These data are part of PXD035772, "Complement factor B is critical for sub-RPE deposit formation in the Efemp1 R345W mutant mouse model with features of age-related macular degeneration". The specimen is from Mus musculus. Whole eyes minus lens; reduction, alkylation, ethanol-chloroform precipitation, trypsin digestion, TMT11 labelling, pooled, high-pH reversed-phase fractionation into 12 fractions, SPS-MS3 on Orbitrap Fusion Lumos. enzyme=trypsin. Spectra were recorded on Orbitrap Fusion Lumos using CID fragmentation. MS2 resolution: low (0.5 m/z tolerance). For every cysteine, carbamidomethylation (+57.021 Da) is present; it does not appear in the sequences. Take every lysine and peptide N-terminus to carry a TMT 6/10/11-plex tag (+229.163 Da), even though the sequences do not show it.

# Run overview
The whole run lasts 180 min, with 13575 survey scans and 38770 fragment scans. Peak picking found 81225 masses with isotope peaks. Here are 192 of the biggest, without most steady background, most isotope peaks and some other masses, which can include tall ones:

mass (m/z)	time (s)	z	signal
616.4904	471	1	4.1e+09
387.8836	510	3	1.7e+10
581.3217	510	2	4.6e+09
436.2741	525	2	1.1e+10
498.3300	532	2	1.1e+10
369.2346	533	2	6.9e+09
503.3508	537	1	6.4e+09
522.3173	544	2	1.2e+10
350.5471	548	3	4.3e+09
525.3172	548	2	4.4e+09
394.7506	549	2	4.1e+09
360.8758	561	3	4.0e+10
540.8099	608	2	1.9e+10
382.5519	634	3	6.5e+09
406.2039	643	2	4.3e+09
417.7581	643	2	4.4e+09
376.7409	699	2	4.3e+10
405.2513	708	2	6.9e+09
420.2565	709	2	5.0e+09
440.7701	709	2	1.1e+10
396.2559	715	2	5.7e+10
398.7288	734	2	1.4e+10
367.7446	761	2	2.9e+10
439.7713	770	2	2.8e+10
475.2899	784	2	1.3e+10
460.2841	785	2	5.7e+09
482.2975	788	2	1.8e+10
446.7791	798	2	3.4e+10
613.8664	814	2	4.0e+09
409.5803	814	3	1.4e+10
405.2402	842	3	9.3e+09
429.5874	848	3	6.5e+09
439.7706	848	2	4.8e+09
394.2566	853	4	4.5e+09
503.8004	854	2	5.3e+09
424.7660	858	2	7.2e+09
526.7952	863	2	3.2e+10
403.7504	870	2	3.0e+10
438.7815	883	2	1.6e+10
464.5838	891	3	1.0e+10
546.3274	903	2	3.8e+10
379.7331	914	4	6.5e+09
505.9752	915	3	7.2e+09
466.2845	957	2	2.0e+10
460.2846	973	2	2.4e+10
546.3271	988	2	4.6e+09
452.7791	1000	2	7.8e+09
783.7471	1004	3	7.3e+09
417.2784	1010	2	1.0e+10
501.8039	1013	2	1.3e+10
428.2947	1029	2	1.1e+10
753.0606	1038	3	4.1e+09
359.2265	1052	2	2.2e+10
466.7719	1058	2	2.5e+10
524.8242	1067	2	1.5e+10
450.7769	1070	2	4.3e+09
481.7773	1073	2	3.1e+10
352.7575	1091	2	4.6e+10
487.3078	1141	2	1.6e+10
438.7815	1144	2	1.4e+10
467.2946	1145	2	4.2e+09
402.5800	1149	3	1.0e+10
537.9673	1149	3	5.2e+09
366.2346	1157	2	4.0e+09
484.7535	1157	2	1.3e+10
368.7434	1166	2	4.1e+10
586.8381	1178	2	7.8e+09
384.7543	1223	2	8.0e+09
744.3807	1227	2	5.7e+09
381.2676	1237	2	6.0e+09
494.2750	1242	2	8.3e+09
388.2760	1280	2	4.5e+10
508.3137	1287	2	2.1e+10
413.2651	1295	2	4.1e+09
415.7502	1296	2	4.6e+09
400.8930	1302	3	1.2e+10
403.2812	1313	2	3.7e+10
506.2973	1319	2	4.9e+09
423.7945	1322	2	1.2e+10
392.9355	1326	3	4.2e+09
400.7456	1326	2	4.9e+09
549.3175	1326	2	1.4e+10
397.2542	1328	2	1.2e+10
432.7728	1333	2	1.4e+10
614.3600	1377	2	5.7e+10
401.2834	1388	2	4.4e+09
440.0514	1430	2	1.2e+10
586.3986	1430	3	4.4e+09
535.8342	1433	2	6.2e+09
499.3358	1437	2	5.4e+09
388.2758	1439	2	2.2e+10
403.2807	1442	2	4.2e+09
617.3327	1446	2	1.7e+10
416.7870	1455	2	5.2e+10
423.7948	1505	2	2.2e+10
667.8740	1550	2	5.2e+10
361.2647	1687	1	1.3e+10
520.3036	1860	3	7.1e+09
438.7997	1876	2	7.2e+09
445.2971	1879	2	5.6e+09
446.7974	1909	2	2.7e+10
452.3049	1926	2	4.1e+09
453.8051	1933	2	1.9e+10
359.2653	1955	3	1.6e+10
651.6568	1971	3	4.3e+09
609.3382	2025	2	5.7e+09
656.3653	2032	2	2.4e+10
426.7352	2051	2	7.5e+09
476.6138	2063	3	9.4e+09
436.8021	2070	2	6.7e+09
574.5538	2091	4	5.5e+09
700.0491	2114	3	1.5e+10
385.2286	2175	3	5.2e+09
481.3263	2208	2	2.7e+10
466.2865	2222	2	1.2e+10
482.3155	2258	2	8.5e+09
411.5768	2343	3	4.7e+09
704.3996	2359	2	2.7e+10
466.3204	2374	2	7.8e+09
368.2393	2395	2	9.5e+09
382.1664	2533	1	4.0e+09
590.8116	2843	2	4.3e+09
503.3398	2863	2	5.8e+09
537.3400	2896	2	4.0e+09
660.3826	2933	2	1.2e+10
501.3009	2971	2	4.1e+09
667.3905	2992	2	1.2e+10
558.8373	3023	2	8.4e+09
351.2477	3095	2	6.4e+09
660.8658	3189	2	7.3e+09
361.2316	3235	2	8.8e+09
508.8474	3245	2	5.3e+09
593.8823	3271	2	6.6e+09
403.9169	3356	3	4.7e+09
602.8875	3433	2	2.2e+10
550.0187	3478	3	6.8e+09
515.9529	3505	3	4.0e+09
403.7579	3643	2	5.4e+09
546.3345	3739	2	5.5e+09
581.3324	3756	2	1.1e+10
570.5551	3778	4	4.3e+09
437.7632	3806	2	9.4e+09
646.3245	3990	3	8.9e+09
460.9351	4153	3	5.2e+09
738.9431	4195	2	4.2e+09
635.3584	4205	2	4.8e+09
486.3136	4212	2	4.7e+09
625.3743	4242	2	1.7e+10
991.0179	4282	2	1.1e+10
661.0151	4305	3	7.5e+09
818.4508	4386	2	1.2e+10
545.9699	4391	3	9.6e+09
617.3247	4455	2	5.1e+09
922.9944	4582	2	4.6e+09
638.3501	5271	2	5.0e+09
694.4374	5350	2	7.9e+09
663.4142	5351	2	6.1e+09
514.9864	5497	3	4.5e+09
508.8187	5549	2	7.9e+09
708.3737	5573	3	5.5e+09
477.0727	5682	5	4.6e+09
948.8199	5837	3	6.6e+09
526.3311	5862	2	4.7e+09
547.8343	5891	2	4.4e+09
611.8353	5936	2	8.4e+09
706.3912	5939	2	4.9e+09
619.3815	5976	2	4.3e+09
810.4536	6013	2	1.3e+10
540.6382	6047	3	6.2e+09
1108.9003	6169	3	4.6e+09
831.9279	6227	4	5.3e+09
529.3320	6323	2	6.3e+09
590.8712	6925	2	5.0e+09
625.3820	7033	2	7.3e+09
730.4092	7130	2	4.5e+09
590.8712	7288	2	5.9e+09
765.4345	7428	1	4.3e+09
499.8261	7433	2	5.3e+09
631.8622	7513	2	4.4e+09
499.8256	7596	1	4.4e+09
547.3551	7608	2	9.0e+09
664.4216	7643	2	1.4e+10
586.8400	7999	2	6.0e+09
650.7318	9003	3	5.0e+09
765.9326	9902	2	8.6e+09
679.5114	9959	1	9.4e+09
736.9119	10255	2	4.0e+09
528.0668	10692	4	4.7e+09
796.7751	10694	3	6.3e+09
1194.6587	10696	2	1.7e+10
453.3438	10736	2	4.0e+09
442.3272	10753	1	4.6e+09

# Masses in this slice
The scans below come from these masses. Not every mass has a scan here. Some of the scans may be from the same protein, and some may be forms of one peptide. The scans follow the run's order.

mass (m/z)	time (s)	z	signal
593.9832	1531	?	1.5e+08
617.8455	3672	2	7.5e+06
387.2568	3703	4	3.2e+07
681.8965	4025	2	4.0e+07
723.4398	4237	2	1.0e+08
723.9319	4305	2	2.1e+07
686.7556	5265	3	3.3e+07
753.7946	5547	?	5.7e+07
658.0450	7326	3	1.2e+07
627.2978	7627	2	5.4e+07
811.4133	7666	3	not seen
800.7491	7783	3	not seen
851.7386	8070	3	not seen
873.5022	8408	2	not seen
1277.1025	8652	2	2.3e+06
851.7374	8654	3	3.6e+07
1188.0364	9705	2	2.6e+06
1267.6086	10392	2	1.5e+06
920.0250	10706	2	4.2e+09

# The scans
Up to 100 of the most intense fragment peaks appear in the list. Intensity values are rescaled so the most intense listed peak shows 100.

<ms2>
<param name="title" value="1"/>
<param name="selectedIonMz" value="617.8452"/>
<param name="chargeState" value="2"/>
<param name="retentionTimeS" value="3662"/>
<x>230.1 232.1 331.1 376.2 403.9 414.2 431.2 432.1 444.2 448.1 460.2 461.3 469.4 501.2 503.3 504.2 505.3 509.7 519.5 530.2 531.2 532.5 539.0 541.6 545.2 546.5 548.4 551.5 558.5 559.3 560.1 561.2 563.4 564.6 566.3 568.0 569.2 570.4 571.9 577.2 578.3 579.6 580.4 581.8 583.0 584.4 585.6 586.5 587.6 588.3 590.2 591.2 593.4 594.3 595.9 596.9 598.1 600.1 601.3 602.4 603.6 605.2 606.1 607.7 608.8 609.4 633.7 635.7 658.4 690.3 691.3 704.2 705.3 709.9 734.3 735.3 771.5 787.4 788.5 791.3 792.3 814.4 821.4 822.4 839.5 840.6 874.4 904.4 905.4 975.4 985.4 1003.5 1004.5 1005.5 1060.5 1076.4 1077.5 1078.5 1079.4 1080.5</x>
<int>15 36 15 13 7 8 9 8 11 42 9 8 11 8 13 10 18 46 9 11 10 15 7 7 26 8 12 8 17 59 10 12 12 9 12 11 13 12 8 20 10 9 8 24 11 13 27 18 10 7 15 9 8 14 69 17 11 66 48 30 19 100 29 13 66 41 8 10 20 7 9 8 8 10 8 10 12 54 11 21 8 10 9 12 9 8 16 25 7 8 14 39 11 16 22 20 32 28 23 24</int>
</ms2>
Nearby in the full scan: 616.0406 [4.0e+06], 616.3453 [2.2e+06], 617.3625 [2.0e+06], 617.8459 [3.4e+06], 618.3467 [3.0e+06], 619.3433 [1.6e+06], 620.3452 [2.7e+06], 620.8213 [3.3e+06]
Fragment matches:
* 232.1 = y2+
* 448.1 = y4+
* 577.2 = y5+
* 690.3 = y6+
* 791.3 = y7+
* 904.4 = y8+
* 331.1 = b1+
* 444.2 = b2+
* 545.2 = b3+
* 658.4 = b4+
* 787.4 = b5+
* 874.4 = b6+
* 1003.5 = b7+
* 1060.5 = b8+
* 985.4 = b7-H2O+
* 975.4 = a7+
* 608.8 = precursor-H2O++
* 578.3 = y5+ 13C
* 788.5 = b5+ 13C
* 792.3 = y7+ 13C
* 905.4 = y8+ 13C
* 1004.5 = b7+ 13C
Proposed peptide: TITIESEGR (prob. 99%)

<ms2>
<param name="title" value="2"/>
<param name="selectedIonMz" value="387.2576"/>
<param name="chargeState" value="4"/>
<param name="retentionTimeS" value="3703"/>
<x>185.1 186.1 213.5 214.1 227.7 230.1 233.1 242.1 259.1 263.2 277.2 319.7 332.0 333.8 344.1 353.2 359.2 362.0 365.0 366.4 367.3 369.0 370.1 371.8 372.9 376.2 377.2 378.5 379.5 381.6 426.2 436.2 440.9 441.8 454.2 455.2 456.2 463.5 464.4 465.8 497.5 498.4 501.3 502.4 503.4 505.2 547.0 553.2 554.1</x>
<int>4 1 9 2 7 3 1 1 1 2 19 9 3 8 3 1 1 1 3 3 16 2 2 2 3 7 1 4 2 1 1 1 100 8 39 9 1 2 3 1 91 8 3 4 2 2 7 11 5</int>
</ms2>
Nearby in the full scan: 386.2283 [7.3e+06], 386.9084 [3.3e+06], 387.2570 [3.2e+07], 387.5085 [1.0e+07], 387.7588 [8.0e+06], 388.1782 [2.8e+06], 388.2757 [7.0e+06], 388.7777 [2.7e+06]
Fragment matches:
* 376.2 = y1+
* 367.3 = y2++
* 440.9 = y3++
* 497.5 = y4++
* 547.0 = y5++
* 454.2 = b2+
* 553.2 = b3+
* 277.2 = b3++
* 333.8 = b4++
* 377.2 = y1+ 13C
* 455.2 = b2+ 13C
* 554.1 = b3+ 13C
Proposed peptide: SHVIFKK (prob. 99%)

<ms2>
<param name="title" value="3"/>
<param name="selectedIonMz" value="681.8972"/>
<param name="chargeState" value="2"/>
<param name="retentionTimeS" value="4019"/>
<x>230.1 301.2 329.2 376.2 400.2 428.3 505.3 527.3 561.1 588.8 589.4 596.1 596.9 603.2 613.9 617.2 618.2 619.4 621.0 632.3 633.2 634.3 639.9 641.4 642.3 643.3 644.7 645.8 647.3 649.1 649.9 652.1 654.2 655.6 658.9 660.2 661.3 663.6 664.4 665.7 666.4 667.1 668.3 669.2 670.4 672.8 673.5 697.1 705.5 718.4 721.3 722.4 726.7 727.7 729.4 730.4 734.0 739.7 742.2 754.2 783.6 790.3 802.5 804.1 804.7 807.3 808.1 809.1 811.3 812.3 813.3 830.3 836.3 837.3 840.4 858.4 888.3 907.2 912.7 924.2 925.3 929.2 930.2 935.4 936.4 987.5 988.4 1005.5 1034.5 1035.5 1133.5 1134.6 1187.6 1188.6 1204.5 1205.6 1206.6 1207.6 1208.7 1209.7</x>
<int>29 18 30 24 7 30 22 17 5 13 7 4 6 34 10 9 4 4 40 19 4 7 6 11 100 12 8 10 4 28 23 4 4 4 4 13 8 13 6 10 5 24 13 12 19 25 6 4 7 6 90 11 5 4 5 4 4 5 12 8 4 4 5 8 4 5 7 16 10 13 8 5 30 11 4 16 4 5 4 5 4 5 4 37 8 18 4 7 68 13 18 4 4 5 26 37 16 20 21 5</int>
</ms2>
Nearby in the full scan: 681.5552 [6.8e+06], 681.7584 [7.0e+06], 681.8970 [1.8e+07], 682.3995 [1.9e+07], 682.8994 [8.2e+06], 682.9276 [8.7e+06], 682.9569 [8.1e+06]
Fragment matches:
* 376.2 = y1+
* 505.3 = y2+
* 634.3 = y3+
* 721.3 = y4+
* 836.3 = y5+
* 935.4 = y6+
* 1034.5 = y7+
* 329.2 = b1+
* 428.3 = b2+
* 527.3 = b3+
* 642.3 = b4+
* 729.4 = b5+
* 858.4 = b6+
* 987.5 = b7+
* 617.2 = y3-NH3+
* 840.4 = b6-H2O+
* 301.2 = a1+
* 400.2 = a2+
* 672.8 = precursor-H2O++
* 618.2 = y3-NH3+ 13C
* 643.3 = b4+ 13C
* 722.4 = y4+ 13C
* 837.3 = y5+ 13C
* 936.4 = y6+ 13C
* 988.4 = b7+ 13C
* 1035.5 = y7+ 13C
Proposed peptide: VVVDSEEK (prob. 99%)

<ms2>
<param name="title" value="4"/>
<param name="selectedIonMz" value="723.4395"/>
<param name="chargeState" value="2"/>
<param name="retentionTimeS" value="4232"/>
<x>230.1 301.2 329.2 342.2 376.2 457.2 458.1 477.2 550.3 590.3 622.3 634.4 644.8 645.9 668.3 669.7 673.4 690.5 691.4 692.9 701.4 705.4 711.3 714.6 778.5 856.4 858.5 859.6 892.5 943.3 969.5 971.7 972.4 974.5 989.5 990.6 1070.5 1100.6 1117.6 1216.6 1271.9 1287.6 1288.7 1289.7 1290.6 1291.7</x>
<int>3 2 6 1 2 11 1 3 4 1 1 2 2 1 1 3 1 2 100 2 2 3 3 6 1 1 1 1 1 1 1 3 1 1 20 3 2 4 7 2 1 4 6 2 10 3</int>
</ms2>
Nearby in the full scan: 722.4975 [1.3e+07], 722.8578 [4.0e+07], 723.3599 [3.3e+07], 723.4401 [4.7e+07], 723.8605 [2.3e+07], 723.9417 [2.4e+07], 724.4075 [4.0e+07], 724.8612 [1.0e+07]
Fragment matches:
* 376.2 = y1+
* 477.2 = y2+
* 691.4 = y4+
* 989.5 = y7+
* 1117.6 = y8+
* 329.2 = b1+
* 457.2 = b2+
* 668.3 = b4+
* 856.4 = b6+
* 969.5 = b7+
* 1100.6 = y8-NH3+
* 550.3 = y8-H2O++
* 301.2 = a1+
* 714.6 = precursor-H2O++
* 458.1 = b2+ 13C
* 990.6 = y7+ 13C
Proposed peptide: VQPNSTLTK (prob. 99%)

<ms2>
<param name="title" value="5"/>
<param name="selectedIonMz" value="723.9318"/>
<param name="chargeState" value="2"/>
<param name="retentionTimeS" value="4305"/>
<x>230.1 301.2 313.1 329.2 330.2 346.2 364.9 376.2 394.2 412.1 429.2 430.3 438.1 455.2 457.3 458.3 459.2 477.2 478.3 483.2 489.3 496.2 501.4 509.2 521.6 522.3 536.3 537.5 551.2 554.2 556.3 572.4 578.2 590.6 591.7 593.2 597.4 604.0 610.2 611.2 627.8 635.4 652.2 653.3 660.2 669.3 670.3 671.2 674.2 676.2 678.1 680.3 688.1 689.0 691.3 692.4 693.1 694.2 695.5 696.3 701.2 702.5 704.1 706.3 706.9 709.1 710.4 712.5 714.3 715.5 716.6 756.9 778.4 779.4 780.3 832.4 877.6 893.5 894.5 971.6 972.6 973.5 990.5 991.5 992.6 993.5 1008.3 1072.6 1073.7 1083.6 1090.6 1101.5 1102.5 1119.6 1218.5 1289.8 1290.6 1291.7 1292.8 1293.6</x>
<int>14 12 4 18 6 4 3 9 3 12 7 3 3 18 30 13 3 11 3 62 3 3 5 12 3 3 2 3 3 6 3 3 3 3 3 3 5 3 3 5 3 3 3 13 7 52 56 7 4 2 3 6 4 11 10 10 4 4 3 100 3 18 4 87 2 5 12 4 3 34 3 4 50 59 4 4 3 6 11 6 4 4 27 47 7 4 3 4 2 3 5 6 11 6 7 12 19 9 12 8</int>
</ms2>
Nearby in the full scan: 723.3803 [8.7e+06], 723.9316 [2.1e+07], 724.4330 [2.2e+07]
Relative to scan 4, this peptide measures about 0.98 Da heavier. Recurring here: scan 4's b1+, b2+, y1+, y2+ and y4+.
Fragment matches:
* 376.2 = y1+
* 477.2 = y2+
* 691.3 = y4+
* 346.2 = y4++
* 778.4 = y5+
* 893.5 = y6+
* 990.5 = y7+
* 329.2 = b1+
* 457.3 = b2+
* 554.2 = b3+
* 669.3 = b4+
* 572.4 = y3-H2O+
* 536.3 = b3-H2O+
* 301.2 = a1+
* 429.2 = a2+
* 478.3 = y2+ 13C
Proposed peptide: VQPN(deam)STLTK (prob. 99%)

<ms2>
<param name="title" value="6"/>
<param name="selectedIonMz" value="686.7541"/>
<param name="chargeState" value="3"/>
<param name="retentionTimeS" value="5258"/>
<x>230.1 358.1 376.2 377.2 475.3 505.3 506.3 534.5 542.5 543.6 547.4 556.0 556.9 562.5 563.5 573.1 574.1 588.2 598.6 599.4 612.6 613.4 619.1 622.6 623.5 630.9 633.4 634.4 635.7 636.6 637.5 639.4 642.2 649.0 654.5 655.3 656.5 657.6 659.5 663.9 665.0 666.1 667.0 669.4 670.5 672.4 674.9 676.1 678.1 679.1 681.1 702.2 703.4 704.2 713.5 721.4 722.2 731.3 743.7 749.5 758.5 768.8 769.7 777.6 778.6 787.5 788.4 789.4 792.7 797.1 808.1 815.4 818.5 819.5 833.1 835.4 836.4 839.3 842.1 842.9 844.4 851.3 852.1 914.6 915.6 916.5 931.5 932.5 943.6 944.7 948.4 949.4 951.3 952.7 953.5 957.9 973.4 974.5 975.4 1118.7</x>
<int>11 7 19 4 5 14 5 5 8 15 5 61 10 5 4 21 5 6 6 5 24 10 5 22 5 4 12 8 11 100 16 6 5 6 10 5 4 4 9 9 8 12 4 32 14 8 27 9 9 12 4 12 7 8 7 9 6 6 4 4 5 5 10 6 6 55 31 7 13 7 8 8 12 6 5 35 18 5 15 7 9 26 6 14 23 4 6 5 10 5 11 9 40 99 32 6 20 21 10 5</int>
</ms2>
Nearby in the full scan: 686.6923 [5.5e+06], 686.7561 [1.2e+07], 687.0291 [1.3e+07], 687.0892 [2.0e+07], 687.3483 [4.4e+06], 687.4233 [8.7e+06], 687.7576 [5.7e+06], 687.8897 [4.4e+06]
Fragment matches:
* 376.2 = y1+
* 475.3 = y2+
* 562.5 = y3+
* 633.4 = y4+
* 787.5 = y6+
* 622.6 = y8++
* 679.1 = y9++
* 851.3 = y13++
* 358.1 = b1+
* 702.2 = b5+
* 815.4 = b6+
* 914.6 = b7+
* 636.6 = b8++
* 713.5 = b10++
* 792.7 = b12++
* 672.4 = y5-H2O+
* 573.1 = y7++ or b4+
* 842.1 = b13++ or y13-H2O++
* 377.2 = y1+ 13C
* 703.4 = b5+ 13C
* 788.4 = y6+ 13C
Proposed peptide: QSGAELVKPGASVK (prob. 99%)

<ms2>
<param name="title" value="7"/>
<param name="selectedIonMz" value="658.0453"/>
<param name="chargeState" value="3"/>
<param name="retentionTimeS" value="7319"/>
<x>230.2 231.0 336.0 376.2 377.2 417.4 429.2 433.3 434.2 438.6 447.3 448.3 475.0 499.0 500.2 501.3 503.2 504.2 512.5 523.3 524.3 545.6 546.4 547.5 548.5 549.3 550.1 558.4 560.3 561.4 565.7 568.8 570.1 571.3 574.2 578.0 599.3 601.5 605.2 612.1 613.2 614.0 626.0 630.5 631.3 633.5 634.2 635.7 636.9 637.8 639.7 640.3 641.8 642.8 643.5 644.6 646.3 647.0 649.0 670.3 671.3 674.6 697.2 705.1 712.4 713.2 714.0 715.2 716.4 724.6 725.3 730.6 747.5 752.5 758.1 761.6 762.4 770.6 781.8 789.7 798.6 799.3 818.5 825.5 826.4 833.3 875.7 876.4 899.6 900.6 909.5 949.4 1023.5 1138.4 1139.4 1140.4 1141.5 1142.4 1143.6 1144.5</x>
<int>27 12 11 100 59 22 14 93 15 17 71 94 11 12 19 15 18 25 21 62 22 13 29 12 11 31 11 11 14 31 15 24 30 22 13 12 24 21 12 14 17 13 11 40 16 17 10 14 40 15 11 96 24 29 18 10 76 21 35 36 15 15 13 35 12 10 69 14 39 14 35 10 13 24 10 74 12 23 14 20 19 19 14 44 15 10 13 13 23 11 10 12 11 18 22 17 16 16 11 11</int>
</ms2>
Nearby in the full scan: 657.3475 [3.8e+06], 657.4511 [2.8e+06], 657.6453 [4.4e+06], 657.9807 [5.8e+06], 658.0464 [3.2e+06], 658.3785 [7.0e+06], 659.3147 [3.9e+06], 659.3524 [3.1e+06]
Fragment matches:
* 376.2 = y1+
* 433.3 = y2+
* 546.4 = y3+
* 633.5 = y4+
* 747.5 = y5+
* 818.5 = y6+
* 875.7 = y7+
* 574.2 = y10++
* 599.3 = b4+
* 712.4 = b5+
* 825.5 = b6+
* 499.0 = b8++
* 549.3 = b9++
* 578.0 = b10++
* 670.3 = b12++
* 714.0 = b13++
* 770.6 = b14++
* 705.1 = b13-H2O++
* 761.6 = b14-H2O++
* 434.2 = y2+ 13C
* 547.5 = y3+ 13C
* 826.4 = b6+ 13C
Proposed peptide: ASPNLIGNTGANSLGK (prob. 90%)

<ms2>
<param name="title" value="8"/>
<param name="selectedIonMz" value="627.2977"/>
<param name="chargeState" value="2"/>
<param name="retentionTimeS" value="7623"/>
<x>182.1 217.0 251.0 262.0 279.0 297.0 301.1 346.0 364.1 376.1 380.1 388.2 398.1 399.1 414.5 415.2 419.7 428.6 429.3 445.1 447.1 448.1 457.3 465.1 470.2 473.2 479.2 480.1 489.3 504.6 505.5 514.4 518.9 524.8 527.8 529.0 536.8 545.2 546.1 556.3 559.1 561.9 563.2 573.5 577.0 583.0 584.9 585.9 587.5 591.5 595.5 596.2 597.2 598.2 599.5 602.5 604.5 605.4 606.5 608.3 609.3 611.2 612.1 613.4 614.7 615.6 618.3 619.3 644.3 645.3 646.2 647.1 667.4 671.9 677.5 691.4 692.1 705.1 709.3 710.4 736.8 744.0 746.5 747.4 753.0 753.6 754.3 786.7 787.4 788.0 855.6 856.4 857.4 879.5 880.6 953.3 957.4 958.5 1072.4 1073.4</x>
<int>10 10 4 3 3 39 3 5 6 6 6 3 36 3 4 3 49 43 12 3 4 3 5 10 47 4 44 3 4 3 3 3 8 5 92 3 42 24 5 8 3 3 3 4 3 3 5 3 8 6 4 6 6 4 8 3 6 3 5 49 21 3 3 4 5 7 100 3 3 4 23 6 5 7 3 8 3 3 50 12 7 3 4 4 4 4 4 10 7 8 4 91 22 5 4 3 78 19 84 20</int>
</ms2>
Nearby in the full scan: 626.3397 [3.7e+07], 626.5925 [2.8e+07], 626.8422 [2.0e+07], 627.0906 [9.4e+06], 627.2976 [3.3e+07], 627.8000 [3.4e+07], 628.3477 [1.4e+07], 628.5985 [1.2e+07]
Fragment matches:
* 182.1 = y1+
* 297.0 = y2+
* 398.1 = y3+
* 545.2 = y4+
* 646.2 = y5+
* 953.3 = y8+
* 301.1 = b1+
* 388.2 = b2+
* 445.1 = b3+
* 608.3 = b4+
* 709.3 = b5+
* 856.4 = b6+
* 957.4 = b7+
* 1072.4 = b8+
* 279.0 = y2-H2O+
* 691.4 = b5-H2O+
* 618.3 = precursor-H2O++
* 399.1 = y3+ 13C
* 546.1 = y4+ 13C
* 609.3 = b4+ 13C
* 647.1 = y5+ 13C
* 710.4 = b5+ 13C
* 857.4 = b6+ 13C
* 958.5 = b7+ 13C
* 1073.4 = b8+ 13C
Proposed peptide: ASGYTFTDY (prob. 99%)

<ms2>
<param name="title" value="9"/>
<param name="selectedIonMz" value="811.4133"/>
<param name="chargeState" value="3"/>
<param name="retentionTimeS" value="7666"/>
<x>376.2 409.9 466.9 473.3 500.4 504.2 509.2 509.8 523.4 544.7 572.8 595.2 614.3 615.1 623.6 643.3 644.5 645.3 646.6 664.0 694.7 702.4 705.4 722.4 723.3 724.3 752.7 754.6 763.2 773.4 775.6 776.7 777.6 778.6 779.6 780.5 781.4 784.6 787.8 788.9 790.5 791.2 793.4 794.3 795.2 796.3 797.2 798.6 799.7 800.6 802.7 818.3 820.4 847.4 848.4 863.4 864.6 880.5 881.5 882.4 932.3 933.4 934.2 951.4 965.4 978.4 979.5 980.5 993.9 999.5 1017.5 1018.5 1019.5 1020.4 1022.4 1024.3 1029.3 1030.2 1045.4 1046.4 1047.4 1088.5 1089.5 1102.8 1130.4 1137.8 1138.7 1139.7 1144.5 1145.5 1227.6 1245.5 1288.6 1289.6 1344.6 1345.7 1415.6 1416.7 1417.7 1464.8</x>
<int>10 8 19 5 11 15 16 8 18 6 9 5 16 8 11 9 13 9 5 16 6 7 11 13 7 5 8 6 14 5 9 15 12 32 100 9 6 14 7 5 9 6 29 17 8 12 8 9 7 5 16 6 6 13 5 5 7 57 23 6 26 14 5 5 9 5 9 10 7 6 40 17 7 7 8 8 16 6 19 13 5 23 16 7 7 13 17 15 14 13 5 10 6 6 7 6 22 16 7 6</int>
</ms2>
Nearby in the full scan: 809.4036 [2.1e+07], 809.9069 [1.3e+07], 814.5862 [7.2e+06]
Fragment matches:
* 376.2 = y1+
* 722.4 = y3+
* 793.4 = y4+
* 880.5 = y5+
* 1017.5 = y6+
* 509.2 = y6++
* 1088.5 = y7+
* 1288.6 = y9+
* 779.6 = y12++
* 1022.4 = y18++
* 818.3 = b6+
* 932.3 = b8+
* 1045.4 = b9+
* 523.4 = b9++
* 1144.5 = b10+
* 572.8 = b10++
* 1245.5 = b11+
* 623.6 = b11++
* 1344.6 = b12+
* 1415.6 = b13+
* 776.7 = b14++
* 820.4 = b15++
* 705.4 = y3-NH3+
* 863.4 = y5-NH3+
* 999.5 = y6-H2O+
* 1227.6 = b11-H2O+
* 614.3 = b11-H2O++
* 664.0 = b12-H2O++
* 504.2 = b3+ or y2+
* 965.4 = y16++ or b17++
* 723.3 = y3+ 13C
* 794.3 = y4+ 13C
* 881.5 = y5+ 13C
* 933.4 = b8+ 13C
* 1018.5 = y6+ 13C
* 1046.4 = b9+ 13C
* 1089.5 = y7+ 13C
* 1289.6 = y9+ 13C
* 1345.7 = b12+ 13C
* 1416.7 = b13+ 13C
Proposed peptide: CGGPGCGGLVTVAHSAW(diox)QK (prob. 90%)

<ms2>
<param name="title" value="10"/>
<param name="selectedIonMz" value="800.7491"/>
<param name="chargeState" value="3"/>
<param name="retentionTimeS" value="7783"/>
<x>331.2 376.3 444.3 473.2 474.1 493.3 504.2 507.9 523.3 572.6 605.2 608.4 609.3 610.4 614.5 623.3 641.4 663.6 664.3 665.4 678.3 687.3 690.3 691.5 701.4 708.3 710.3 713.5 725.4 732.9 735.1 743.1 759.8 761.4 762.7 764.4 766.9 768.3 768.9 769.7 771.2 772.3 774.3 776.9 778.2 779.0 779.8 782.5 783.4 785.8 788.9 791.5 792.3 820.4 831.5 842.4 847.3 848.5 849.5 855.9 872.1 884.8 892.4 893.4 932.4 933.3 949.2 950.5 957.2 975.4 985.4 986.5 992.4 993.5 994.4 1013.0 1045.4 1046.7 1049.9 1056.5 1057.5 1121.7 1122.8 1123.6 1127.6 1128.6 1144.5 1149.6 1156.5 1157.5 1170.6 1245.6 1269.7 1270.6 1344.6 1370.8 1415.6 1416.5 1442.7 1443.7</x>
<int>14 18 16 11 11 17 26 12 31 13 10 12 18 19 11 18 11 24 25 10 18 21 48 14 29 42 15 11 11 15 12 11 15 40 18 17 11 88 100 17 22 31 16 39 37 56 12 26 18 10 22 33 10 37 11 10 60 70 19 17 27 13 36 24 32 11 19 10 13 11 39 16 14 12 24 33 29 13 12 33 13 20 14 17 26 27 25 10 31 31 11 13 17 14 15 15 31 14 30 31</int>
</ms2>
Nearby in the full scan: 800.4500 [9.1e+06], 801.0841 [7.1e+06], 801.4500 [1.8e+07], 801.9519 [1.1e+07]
Relative to scan 9, this peptide measures about 31.99 Da lighter. The peaks in common include that scan's b10++, b11+, b11++, b12+, b13+, b14++, b15++ and y1+. Shifted by that mass, divided by the ion's charge: scan 9's y3+ to 690.3, y4+ to 761.4, y5+ to 848.5, y6+ to 985.4, y6++ to 493.3.
Fragment matches:
* 376.3 = y1+
* 504.2 = y2+
* 690.3 = y3+
* 761.4 = y4+
* 848.5 = y5+
* 985.4 = y6+
* 493.3 = y6++
* 1056.5 = y7+
* 678.3 = y10++
* 735.1 = y11++
* 872.1 = y14++
* 932.4 = b8+
* 1045.4 = b9+
* 523.3 = b9++
* 1144.5 = b10+
* 572.6 = b10++
* 1245.6 = b11+
* 623.3 = b11++
* 1344.6 = b12+
* 1415.6 = b13+
* 708.3 = b13++
* 776.9 = b14++
* 820.4 = b15++
* 855.9 = b16++
* 1013.0 = b18++
* 949.2 = y16++ or b17++
* 691.5 = y3+ 13C
* 849.5 = y5+ 13C
* 933.3 = b8+ 13C
* 986.5 = y6+ 13C
* 1057.5 = y7+ 13C
* 1416.5 = b13+ 13C
Proposed peptide: CGGPGCGGLVTVAHSAWQK (prob. 99%)

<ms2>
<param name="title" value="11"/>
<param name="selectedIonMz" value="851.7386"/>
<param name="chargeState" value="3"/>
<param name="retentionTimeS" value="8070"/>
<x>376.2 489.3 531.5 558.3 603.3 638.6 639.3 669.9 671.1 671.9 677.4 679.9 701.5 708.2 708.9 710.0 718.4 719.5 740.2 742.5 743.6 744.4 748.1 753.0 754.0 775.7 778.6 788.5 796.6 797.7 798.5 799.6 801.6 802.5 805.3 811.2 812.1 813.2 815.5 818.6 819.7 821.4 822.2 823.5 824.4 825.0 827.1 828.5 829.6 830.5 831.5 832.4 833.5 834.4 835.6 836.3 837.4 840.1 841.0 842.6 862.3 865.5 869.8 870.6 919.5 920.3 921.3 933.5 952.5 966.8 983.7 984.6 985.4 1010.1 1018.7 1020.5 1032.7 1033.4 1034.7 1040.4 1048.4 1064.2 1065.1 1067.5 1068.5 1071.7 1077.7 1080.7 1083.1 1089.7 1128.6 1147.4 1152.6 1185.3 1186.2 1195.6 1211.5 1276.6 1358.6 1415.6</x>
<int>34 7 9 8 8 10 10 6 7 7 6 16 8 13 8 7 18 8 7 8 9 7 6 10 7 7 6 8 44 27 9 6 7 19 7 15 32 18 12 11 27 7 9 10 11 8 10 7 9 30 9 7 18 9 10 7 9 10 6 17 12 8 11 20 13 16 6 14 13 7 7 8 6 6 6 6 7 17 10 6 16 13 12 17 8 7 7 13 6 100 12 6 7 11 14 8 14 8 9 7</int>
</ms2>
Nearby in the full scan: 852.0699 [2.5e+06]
Fragment matches:
* 376.2 = y1+
* 489.3 = y2+
* 603.3 = y3+
* 718.4 = y4+
* 865.5 = y5+
* 952.5 = y6+
* 1067.5 = y7+
* 1195.6 = y9+
* 671.9 = y10++
* 677.4 = b3+
* 862.3 = b5+
* 933.5 = b6+
* 1048.4 = b7+
* 1211.5 = b8+
* 1358.6 = b9+
* 679.9 = b9++
* 1415.6 = b10+
* 708.2 = b10++
* 1033.4 = b16++
* 1089.7 = b17++
* 1080.7 = b17-H2O++
* 719.5 = y4+ 13C
* 1068.5 = y7+ 13C
Proposed peptide: W(kyn)EQGQADYM(ox)GADSFDNIK (prob. 85%); else something else (prob. 15%)

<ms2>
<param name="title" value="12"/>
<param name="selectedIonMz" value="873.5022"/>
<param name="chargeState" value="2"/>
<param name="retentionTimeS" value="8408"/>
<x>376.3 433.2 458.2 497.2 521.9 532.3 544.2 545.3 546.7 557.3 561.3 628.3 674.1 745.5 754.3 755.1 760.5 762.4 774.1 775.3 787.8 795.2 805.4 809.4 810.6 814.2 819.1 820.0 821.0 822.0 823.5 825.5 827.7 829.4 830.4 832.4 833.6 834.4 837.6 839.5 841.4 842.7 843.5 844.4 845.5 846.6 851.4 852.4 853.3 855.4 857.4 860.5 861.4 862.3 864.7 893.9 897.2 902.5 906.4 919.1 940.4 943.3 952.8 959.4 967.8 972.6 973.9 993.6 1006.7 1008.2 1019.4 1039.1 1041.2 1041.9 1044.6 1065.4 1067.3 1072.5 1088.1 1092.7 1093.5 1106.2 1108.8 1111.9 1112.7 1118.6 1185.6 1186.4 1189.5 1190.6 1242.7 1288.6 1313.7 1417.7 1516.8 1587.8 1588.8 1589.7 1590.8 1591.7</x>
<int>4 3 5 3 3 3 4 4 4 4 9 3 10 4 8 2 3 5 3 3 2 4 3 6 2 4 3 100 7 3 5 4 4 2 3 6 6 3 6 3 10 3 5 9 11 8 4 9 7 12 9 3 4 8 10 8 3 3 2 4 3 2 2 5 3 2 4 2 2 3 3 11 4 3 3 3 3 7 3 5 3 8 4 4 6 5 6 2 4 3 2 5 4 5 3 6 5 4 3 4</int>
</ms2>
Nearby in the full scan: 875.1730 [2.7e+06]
Fragment matches:
* 376.3 = y1+
* 433.2 = y2+
* 561.3 = y4+
* 844.4 = y7+
* 1118.6 = y9+
* 1189.5 = y10+
* 1288.6 = y11+
* 1417.7 = y12+
* 458.2 = b2+
* 557.3 = b3+
* 628.3 = b4+
* 902.5 = b6+
* 959.4 = b7+
* 1072.5 = b8+
* 1185.6 = b9+
* 1242.7 = b10+
* 1313.7 = b11+
* 544.2 = y4-NH3+
* 864.7 = precursor-H2O++
* 1186.4 = b9+ 13C
* 1190.6 = y10+ 13C
Proposed peptide: VEVACNGLLGAGK (prob. 99%)

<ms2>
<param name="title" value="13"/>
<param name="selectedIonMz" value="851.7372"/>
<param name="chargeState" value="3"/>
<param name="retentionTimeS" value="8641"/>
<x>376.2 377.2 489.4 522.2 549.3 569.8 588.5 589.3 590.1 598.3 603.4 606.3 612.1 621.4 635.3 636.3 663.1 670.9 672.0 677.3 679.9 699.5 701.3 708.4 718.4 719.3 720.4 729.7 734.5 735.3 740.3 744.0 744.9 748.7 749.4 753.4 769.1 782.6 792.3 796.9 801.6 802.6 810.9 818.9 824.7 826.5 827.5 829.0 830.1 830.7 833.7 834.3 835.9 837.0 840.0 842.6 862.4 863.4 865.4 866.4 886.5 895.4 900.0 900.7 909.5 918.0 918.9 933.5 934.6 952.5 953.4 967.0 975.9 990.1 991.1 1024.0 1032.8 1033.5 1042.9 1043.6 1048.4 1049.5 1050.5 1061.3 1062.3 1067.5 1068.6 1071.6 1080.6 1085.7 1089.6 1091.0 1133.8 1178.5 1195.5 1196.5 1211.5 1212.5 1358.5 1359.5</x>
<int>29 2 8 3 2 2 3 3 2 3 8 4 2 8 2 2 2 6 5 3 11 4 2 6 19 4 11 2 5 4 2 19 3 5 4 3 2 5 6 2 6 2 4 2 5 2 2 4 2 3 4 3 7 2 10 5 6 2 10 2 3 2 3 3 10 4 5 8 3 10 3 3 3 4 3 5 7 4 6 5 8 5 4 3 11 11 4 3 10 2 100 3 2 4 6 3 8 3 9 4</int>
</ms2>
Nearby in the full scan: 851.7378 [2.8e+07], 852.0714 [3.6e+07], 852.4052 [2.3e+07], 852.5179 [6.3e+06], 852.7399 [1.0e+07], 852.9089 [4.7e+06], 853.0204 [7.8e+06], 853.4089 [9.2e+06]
Same precursor as scan 11, but 10 min later. Shared peaks include scan 11's y1+, y2+, y3+, y4+, y5+, y6+, y7+ and y9+.
Fragment matches:
* 376.2 = y1+
* 489.4 = y2+
* 603.4 = y3+
* 718.4 = y4+
* 865.4 = y5+
* 952.5 = y6+
* 1067.5 = y7+
* 1195.5 = y9+
* 598.3 = y9++
* 810.9 = y12++
* 549.3 = b2+
* 677.3 = b3+
* 862.4 = b5+
* 933.5 = b6+
* 1048.4 = b7+
* 1211.5 = b8+
* 1358.5 = b9+
* 679.9 = b9++
* 744.0 = b11++
* 1089.6 = b17++
* 909.5 = b14-H2O++
* 1080.6 = b17-H2O++
* 377.2 = y1+ 13C
* 719.3 = y4+ 13C
* 863.4 = b5+ 13C
* 866.4 = y5+ 13C
* 934.6 = b6+ 13C
* 953.4 = y6+ 13C
* 1068.6 = y7+ 13C
* 1196.5 = y9+ 13C
* 1212.5 = b8+ 13C
* 1359.5 = b9+ 13C
Proposed peptide: W(kyn)EQGQADYM(ox)GADSFDNIK (prob. 85%); else something else (prob. 15%)

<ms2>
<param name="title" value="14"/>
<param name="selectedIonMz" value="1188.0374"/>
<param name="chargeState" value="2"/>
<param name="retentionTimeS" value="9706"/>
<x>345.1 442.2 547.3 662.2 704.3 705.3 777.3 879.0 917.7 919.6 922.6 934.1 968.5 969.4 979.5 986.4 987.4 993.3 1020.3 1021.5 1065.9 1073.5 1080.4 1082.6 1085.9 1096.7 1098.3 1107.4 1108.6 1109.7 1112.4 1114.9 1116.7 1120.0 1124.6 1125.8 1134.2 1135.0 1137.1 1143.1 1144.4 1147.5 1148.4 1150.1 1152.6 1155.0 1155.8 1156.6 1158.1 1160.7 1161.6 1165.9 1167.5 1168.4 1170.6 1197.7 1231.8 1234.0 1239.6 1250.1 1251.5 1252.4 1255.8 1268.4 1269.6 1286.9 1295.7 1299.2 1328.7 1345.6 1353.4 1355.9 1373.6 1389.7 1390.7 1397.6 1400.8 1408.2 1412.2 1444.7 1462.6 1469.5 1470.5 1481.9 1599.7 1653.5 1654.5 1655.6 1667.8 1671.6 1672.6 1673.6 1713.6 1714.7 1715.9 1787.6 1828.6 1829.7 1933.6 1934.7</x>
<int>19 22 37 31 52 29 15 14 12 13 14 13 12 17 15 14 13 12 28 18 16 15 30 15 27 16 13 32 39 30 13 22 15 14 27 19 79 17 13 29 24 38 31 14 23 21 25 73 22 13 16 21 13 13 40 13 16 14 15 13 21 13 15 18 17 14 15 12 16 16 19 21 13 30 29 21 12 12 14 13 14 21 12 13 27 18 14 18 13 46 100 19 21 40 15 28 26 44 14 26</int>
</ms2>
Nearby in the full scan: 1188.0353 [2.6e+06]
Fragment matches:
* 345.1 = y3+
* 547.3 = y5+
* 662.2 = y6+
* 777.3 = y7+
* 1020.3 = y9+
* 1167.5 = y10+
* 1268.4 = y11+
* 1397.6 = y12+
* 1671.6 = y14+
* 1933.6 = y16+
* 442.2 = b2+
* 704.3 = b4+
* 1107.4 = b7+
* 1713.6 = b12+
* 1828.6 = b13+
* 1251.5 = y11-NH3+
* 1653.5 = y14-H2O+
* 705.3 = b4+ 13C
* 1021.5 = y9+ 13C
* 1252.4 = y11-NH3+ 13C
* 1269.6 = y11+ 13C
* 1654.5 = y14-H2O+ 13C
Proposed peptide: LVFDNCETFNEDDSDIGR (prob. 99%)

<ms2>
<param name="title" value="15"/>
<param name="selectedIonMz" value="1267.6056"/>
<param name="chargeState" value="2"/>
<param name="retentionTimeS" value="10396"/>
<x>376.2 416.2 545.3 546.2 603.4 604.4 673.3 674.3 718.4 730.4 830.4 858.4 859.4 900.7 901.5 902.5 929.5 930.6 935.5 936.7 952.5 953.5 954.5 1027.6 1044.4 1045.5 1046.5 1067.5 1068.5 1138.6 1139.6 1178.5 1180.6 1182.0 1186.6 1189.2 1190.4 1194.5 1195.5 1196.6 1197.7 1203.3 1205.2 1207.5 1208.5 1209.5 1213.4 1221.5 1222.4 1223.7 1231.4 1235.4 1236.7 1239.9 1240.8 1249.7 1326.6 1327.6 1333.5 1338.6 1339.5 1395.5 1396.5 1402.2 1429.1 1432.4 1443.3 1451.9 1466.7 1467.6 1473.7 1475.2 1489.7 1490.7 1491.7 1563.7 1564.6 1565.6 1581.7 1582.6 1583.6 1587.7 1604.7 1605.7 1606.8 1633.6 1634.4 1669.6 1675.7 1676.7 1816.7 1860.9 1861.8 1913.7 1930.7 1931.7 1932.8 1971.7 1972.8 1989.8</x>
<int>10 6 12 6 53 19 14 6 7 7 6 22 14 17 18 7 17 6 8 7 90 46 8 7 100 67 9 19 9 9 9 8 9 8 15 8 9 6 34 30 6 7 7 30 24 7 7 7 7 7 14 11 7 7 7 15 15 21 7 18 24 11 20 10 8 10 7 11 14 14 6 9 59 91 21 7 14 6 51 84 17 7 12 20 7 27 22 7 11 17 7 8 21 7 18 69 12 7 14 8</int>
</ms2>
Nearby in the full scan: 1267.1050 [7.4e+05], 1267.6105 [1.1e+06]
Fragment matches:
* 376.2 = y1+
* 603.4 = y3+
* 718.4 = y4+
* 952.5 = y6+
* 1067.5 = y7+
* 1138.6 = y8+
* 1195.5 = y9+
* 1326.6 = y10+
* 1489.7 = y11+
* 1604.7 = y12+
* 1675.7 = y13+
* 1860.9 = y15+
* 416.2 = b1+
* 545.3 = b2+
* 673.3 = b3+
* 730.4 = b4+
* 858.4 = b5+
* 929.5 = b6+
* 1044.4 = b7+
* 1207.5 = b8+
* 1338.6 = b9+
* 1395.5 = b10+
* 1466.7 = b11+
* 1581.7 = b12+
* 1930.7 = b15+
* 935.5 = y6-NH3+
* 1178.5 = y9-NH3+
* 1587.7 = y12-NH3+
* 1190.4 = b8-NH3+
* 1563.7 = b12-H2O+
* 1564.6 = b12-NH3+
* 1913.7 = b15-NH3+
* 830.4 = a5+
* 901.5 = a6+
* 604.4 = y3+ 13C
* 674.3 = b3+ 13C
* 859.4 = b5+ 13C
* 930.6 = b6+ 13C
* 953.5 = y6+ 13C
* 1045.5 = b7+ 13C
* 1068.5 = y7+ 13C
* 1196.6 = y9+ 13C
* 1208.5 = b8+ 13C
* 1467.6 = b11+ 13C
* 1565.6 = b12-NH3+ 13C
Proposed peptide: WEQGQADYMGADSFDNIK via the M+1 peak (prob. 85%); else something else (prob. 15%)

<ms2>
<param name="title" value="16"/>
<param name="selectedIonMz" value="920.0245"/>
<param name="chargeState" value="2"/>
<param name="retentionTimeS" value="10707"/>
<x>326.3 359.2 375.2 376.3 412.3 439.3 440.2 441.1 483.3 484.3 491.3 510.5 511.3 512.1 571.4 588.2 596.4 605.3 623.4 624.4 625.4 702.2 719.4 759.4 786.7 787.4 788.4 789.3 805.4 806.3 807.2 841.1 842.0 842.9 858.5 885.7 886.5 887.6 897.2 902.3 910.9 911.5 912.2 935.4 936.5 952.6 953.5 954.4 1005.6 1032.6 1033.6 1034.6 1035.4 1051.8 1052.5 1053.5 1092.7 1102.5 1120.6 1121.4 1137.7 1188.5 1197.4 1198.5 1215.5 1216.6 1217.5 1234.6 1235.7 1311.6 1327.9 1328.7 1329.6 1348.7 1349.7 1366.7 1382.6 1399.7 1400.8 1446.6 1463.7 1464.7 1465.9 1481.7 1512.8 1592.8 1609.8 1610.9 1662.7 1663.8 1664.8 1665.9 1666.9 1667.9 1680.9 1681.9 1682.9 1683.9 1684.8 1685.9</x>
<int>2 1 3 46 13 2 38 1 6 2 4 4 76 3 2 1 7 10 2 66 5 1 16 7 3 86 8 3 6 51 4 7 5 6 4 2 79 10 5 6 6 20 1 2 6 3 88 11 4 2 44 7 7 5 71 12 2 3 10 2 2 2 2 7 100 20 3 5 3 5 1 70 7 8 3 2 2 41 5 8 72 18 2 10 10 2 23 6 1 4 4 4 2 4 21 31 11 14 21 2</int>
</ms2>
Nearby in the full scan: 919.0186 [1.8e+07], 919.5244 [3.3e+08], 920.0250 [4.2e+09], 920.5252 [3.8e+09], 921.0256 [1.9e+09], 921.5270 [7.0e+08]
Fragment matches:
* 376.3 = y1+
* 491.3 = y2+
* 605.3 = y3+
* 719.4 = y4+
* 806.3 = y5+
* 953.5 = y6+
* 1052.5 = y7+
* 1215.5 = y8+
* 1328.7 = y9+
* 1399.7 = y10+
* 1512.8 = y11+
* 440.2 = b2+
* 511.3 = b3+
* 624.4 = b4+
* 787.4 = b5+
* 886.5 = b6+
* 1033.6 = b7+
* 1120.6 = b8+
* 1234.6 = b9+
* 1348.7 = b10+
* 1463.7 = b11+
* 935.4 = y6-H2O+
* 936.5 = y6-NH3+
* 1035.4 = y7-NH3+
* 1198.5 = y8-NH3+
* 1311.6 = y9-NH3+
* 1382.6 = y10-NH3+
* 1446.6 = b11-NH3+
* 412.3 = a2+
* 483.3 = a3+
* 596.4 = a4+
* 759.4 = a5+
* 858.5 = a6+
* 1005.6 = a7+
* 441.1 = b2+ 13C
* 512.1 = b3+ 13C
* 625.4 = b4+ 13C
* 807.2 = y5+ 13C
* 887.6 = b6+ 13C
* 954.4 = y6+ 13C
* 1053.5 = y7+ 13C
* 1121.4 = b8+ 13C
* 1216.6 = y8+ 13C
* 1235.7 = b9+ 13C
* 1329.6 = y9+ 13C
* 1349.7 = b10+ 13C
* 1400.8 = y10+ 13C
* 1464.7 = b11+ 13C
Proposed peptide: PLALYVFSNNDK (prob. 99%)

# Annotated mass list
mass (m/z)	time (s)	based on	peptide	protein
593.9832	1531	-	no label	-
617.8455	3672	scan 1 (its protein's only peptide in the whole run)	TITIESEGR	Chd9 (rests on one peptide)
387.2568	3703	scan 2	SHVIFKK	Sag
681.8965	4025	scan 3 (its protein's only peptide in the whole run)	VVVDSEEK	Trmt1l (rests on one peptide)
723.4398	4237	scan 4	VQPNSTLTK	Sag
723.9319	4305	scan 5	VQPN(deam)STLTK	Sag
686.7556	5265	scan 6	QSGAELVKPGASVK	Ig-like domain-containing protein (Q9D8L4)
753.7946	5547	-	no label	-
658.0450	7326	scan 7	ASPNLIGNTGANSLGK	Mef2a
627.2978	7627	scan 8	ASGYTFTDY	Ig-like domain-containing protein (Q9D8L4) (or a close relative)
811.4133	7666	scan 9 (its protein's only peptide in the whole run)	CGGPGCGGLVTVAHSAW(diox)QK	Lamb1 (rests on one peptide)
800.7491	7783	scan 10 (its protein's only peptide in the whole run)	CGGPGCGGLVTVAHSAWQK	Lamb1 (rests on one peptide)
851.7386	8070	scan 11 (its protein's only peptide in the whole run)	W(kyn)EQGQADYM(ox)GADSFDNIK	Gyg1 (rests on one peptide)
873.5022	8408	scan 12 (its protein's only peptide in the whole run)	VEVACNGLLGAGK	Man2c1 (rests on one peptide)
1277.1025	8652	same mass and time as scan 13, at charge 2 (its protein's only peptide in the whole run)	W(kyn)EQGQADYM(ox)GADSFDNIK	Gyg1 (rests on one peptide)
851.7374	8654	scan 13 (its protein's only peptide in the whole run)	W(kyn)EQGQADYM(ox)GADSFDNIK	Gyg1 (rests on one peptide)
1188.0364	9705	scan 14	LVFDNCETFNEDDSDIGR	Baz2b
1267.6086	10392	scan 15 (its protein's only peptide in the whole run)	WEQGQADYMGADSFDNIK via the M+1 peak	Gyg1 (rests on one peptide)
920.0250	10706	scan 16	PLALYVFSNNDK	Aldh3a1

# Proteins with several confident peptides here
- Scans 2, 4 and 5: 2 peptides of S-arrestin (Sag, P20443). These scans cover residues 10-16 and 269-277 of its 403 residues.
- Scans 6 and 8: 2 peptides of Ig-like domain-containing protein (Q9D8L4). These scans cover residues 25-38 and 43-51 of its 473 residues. 1 of the peptides could also come from a close relative.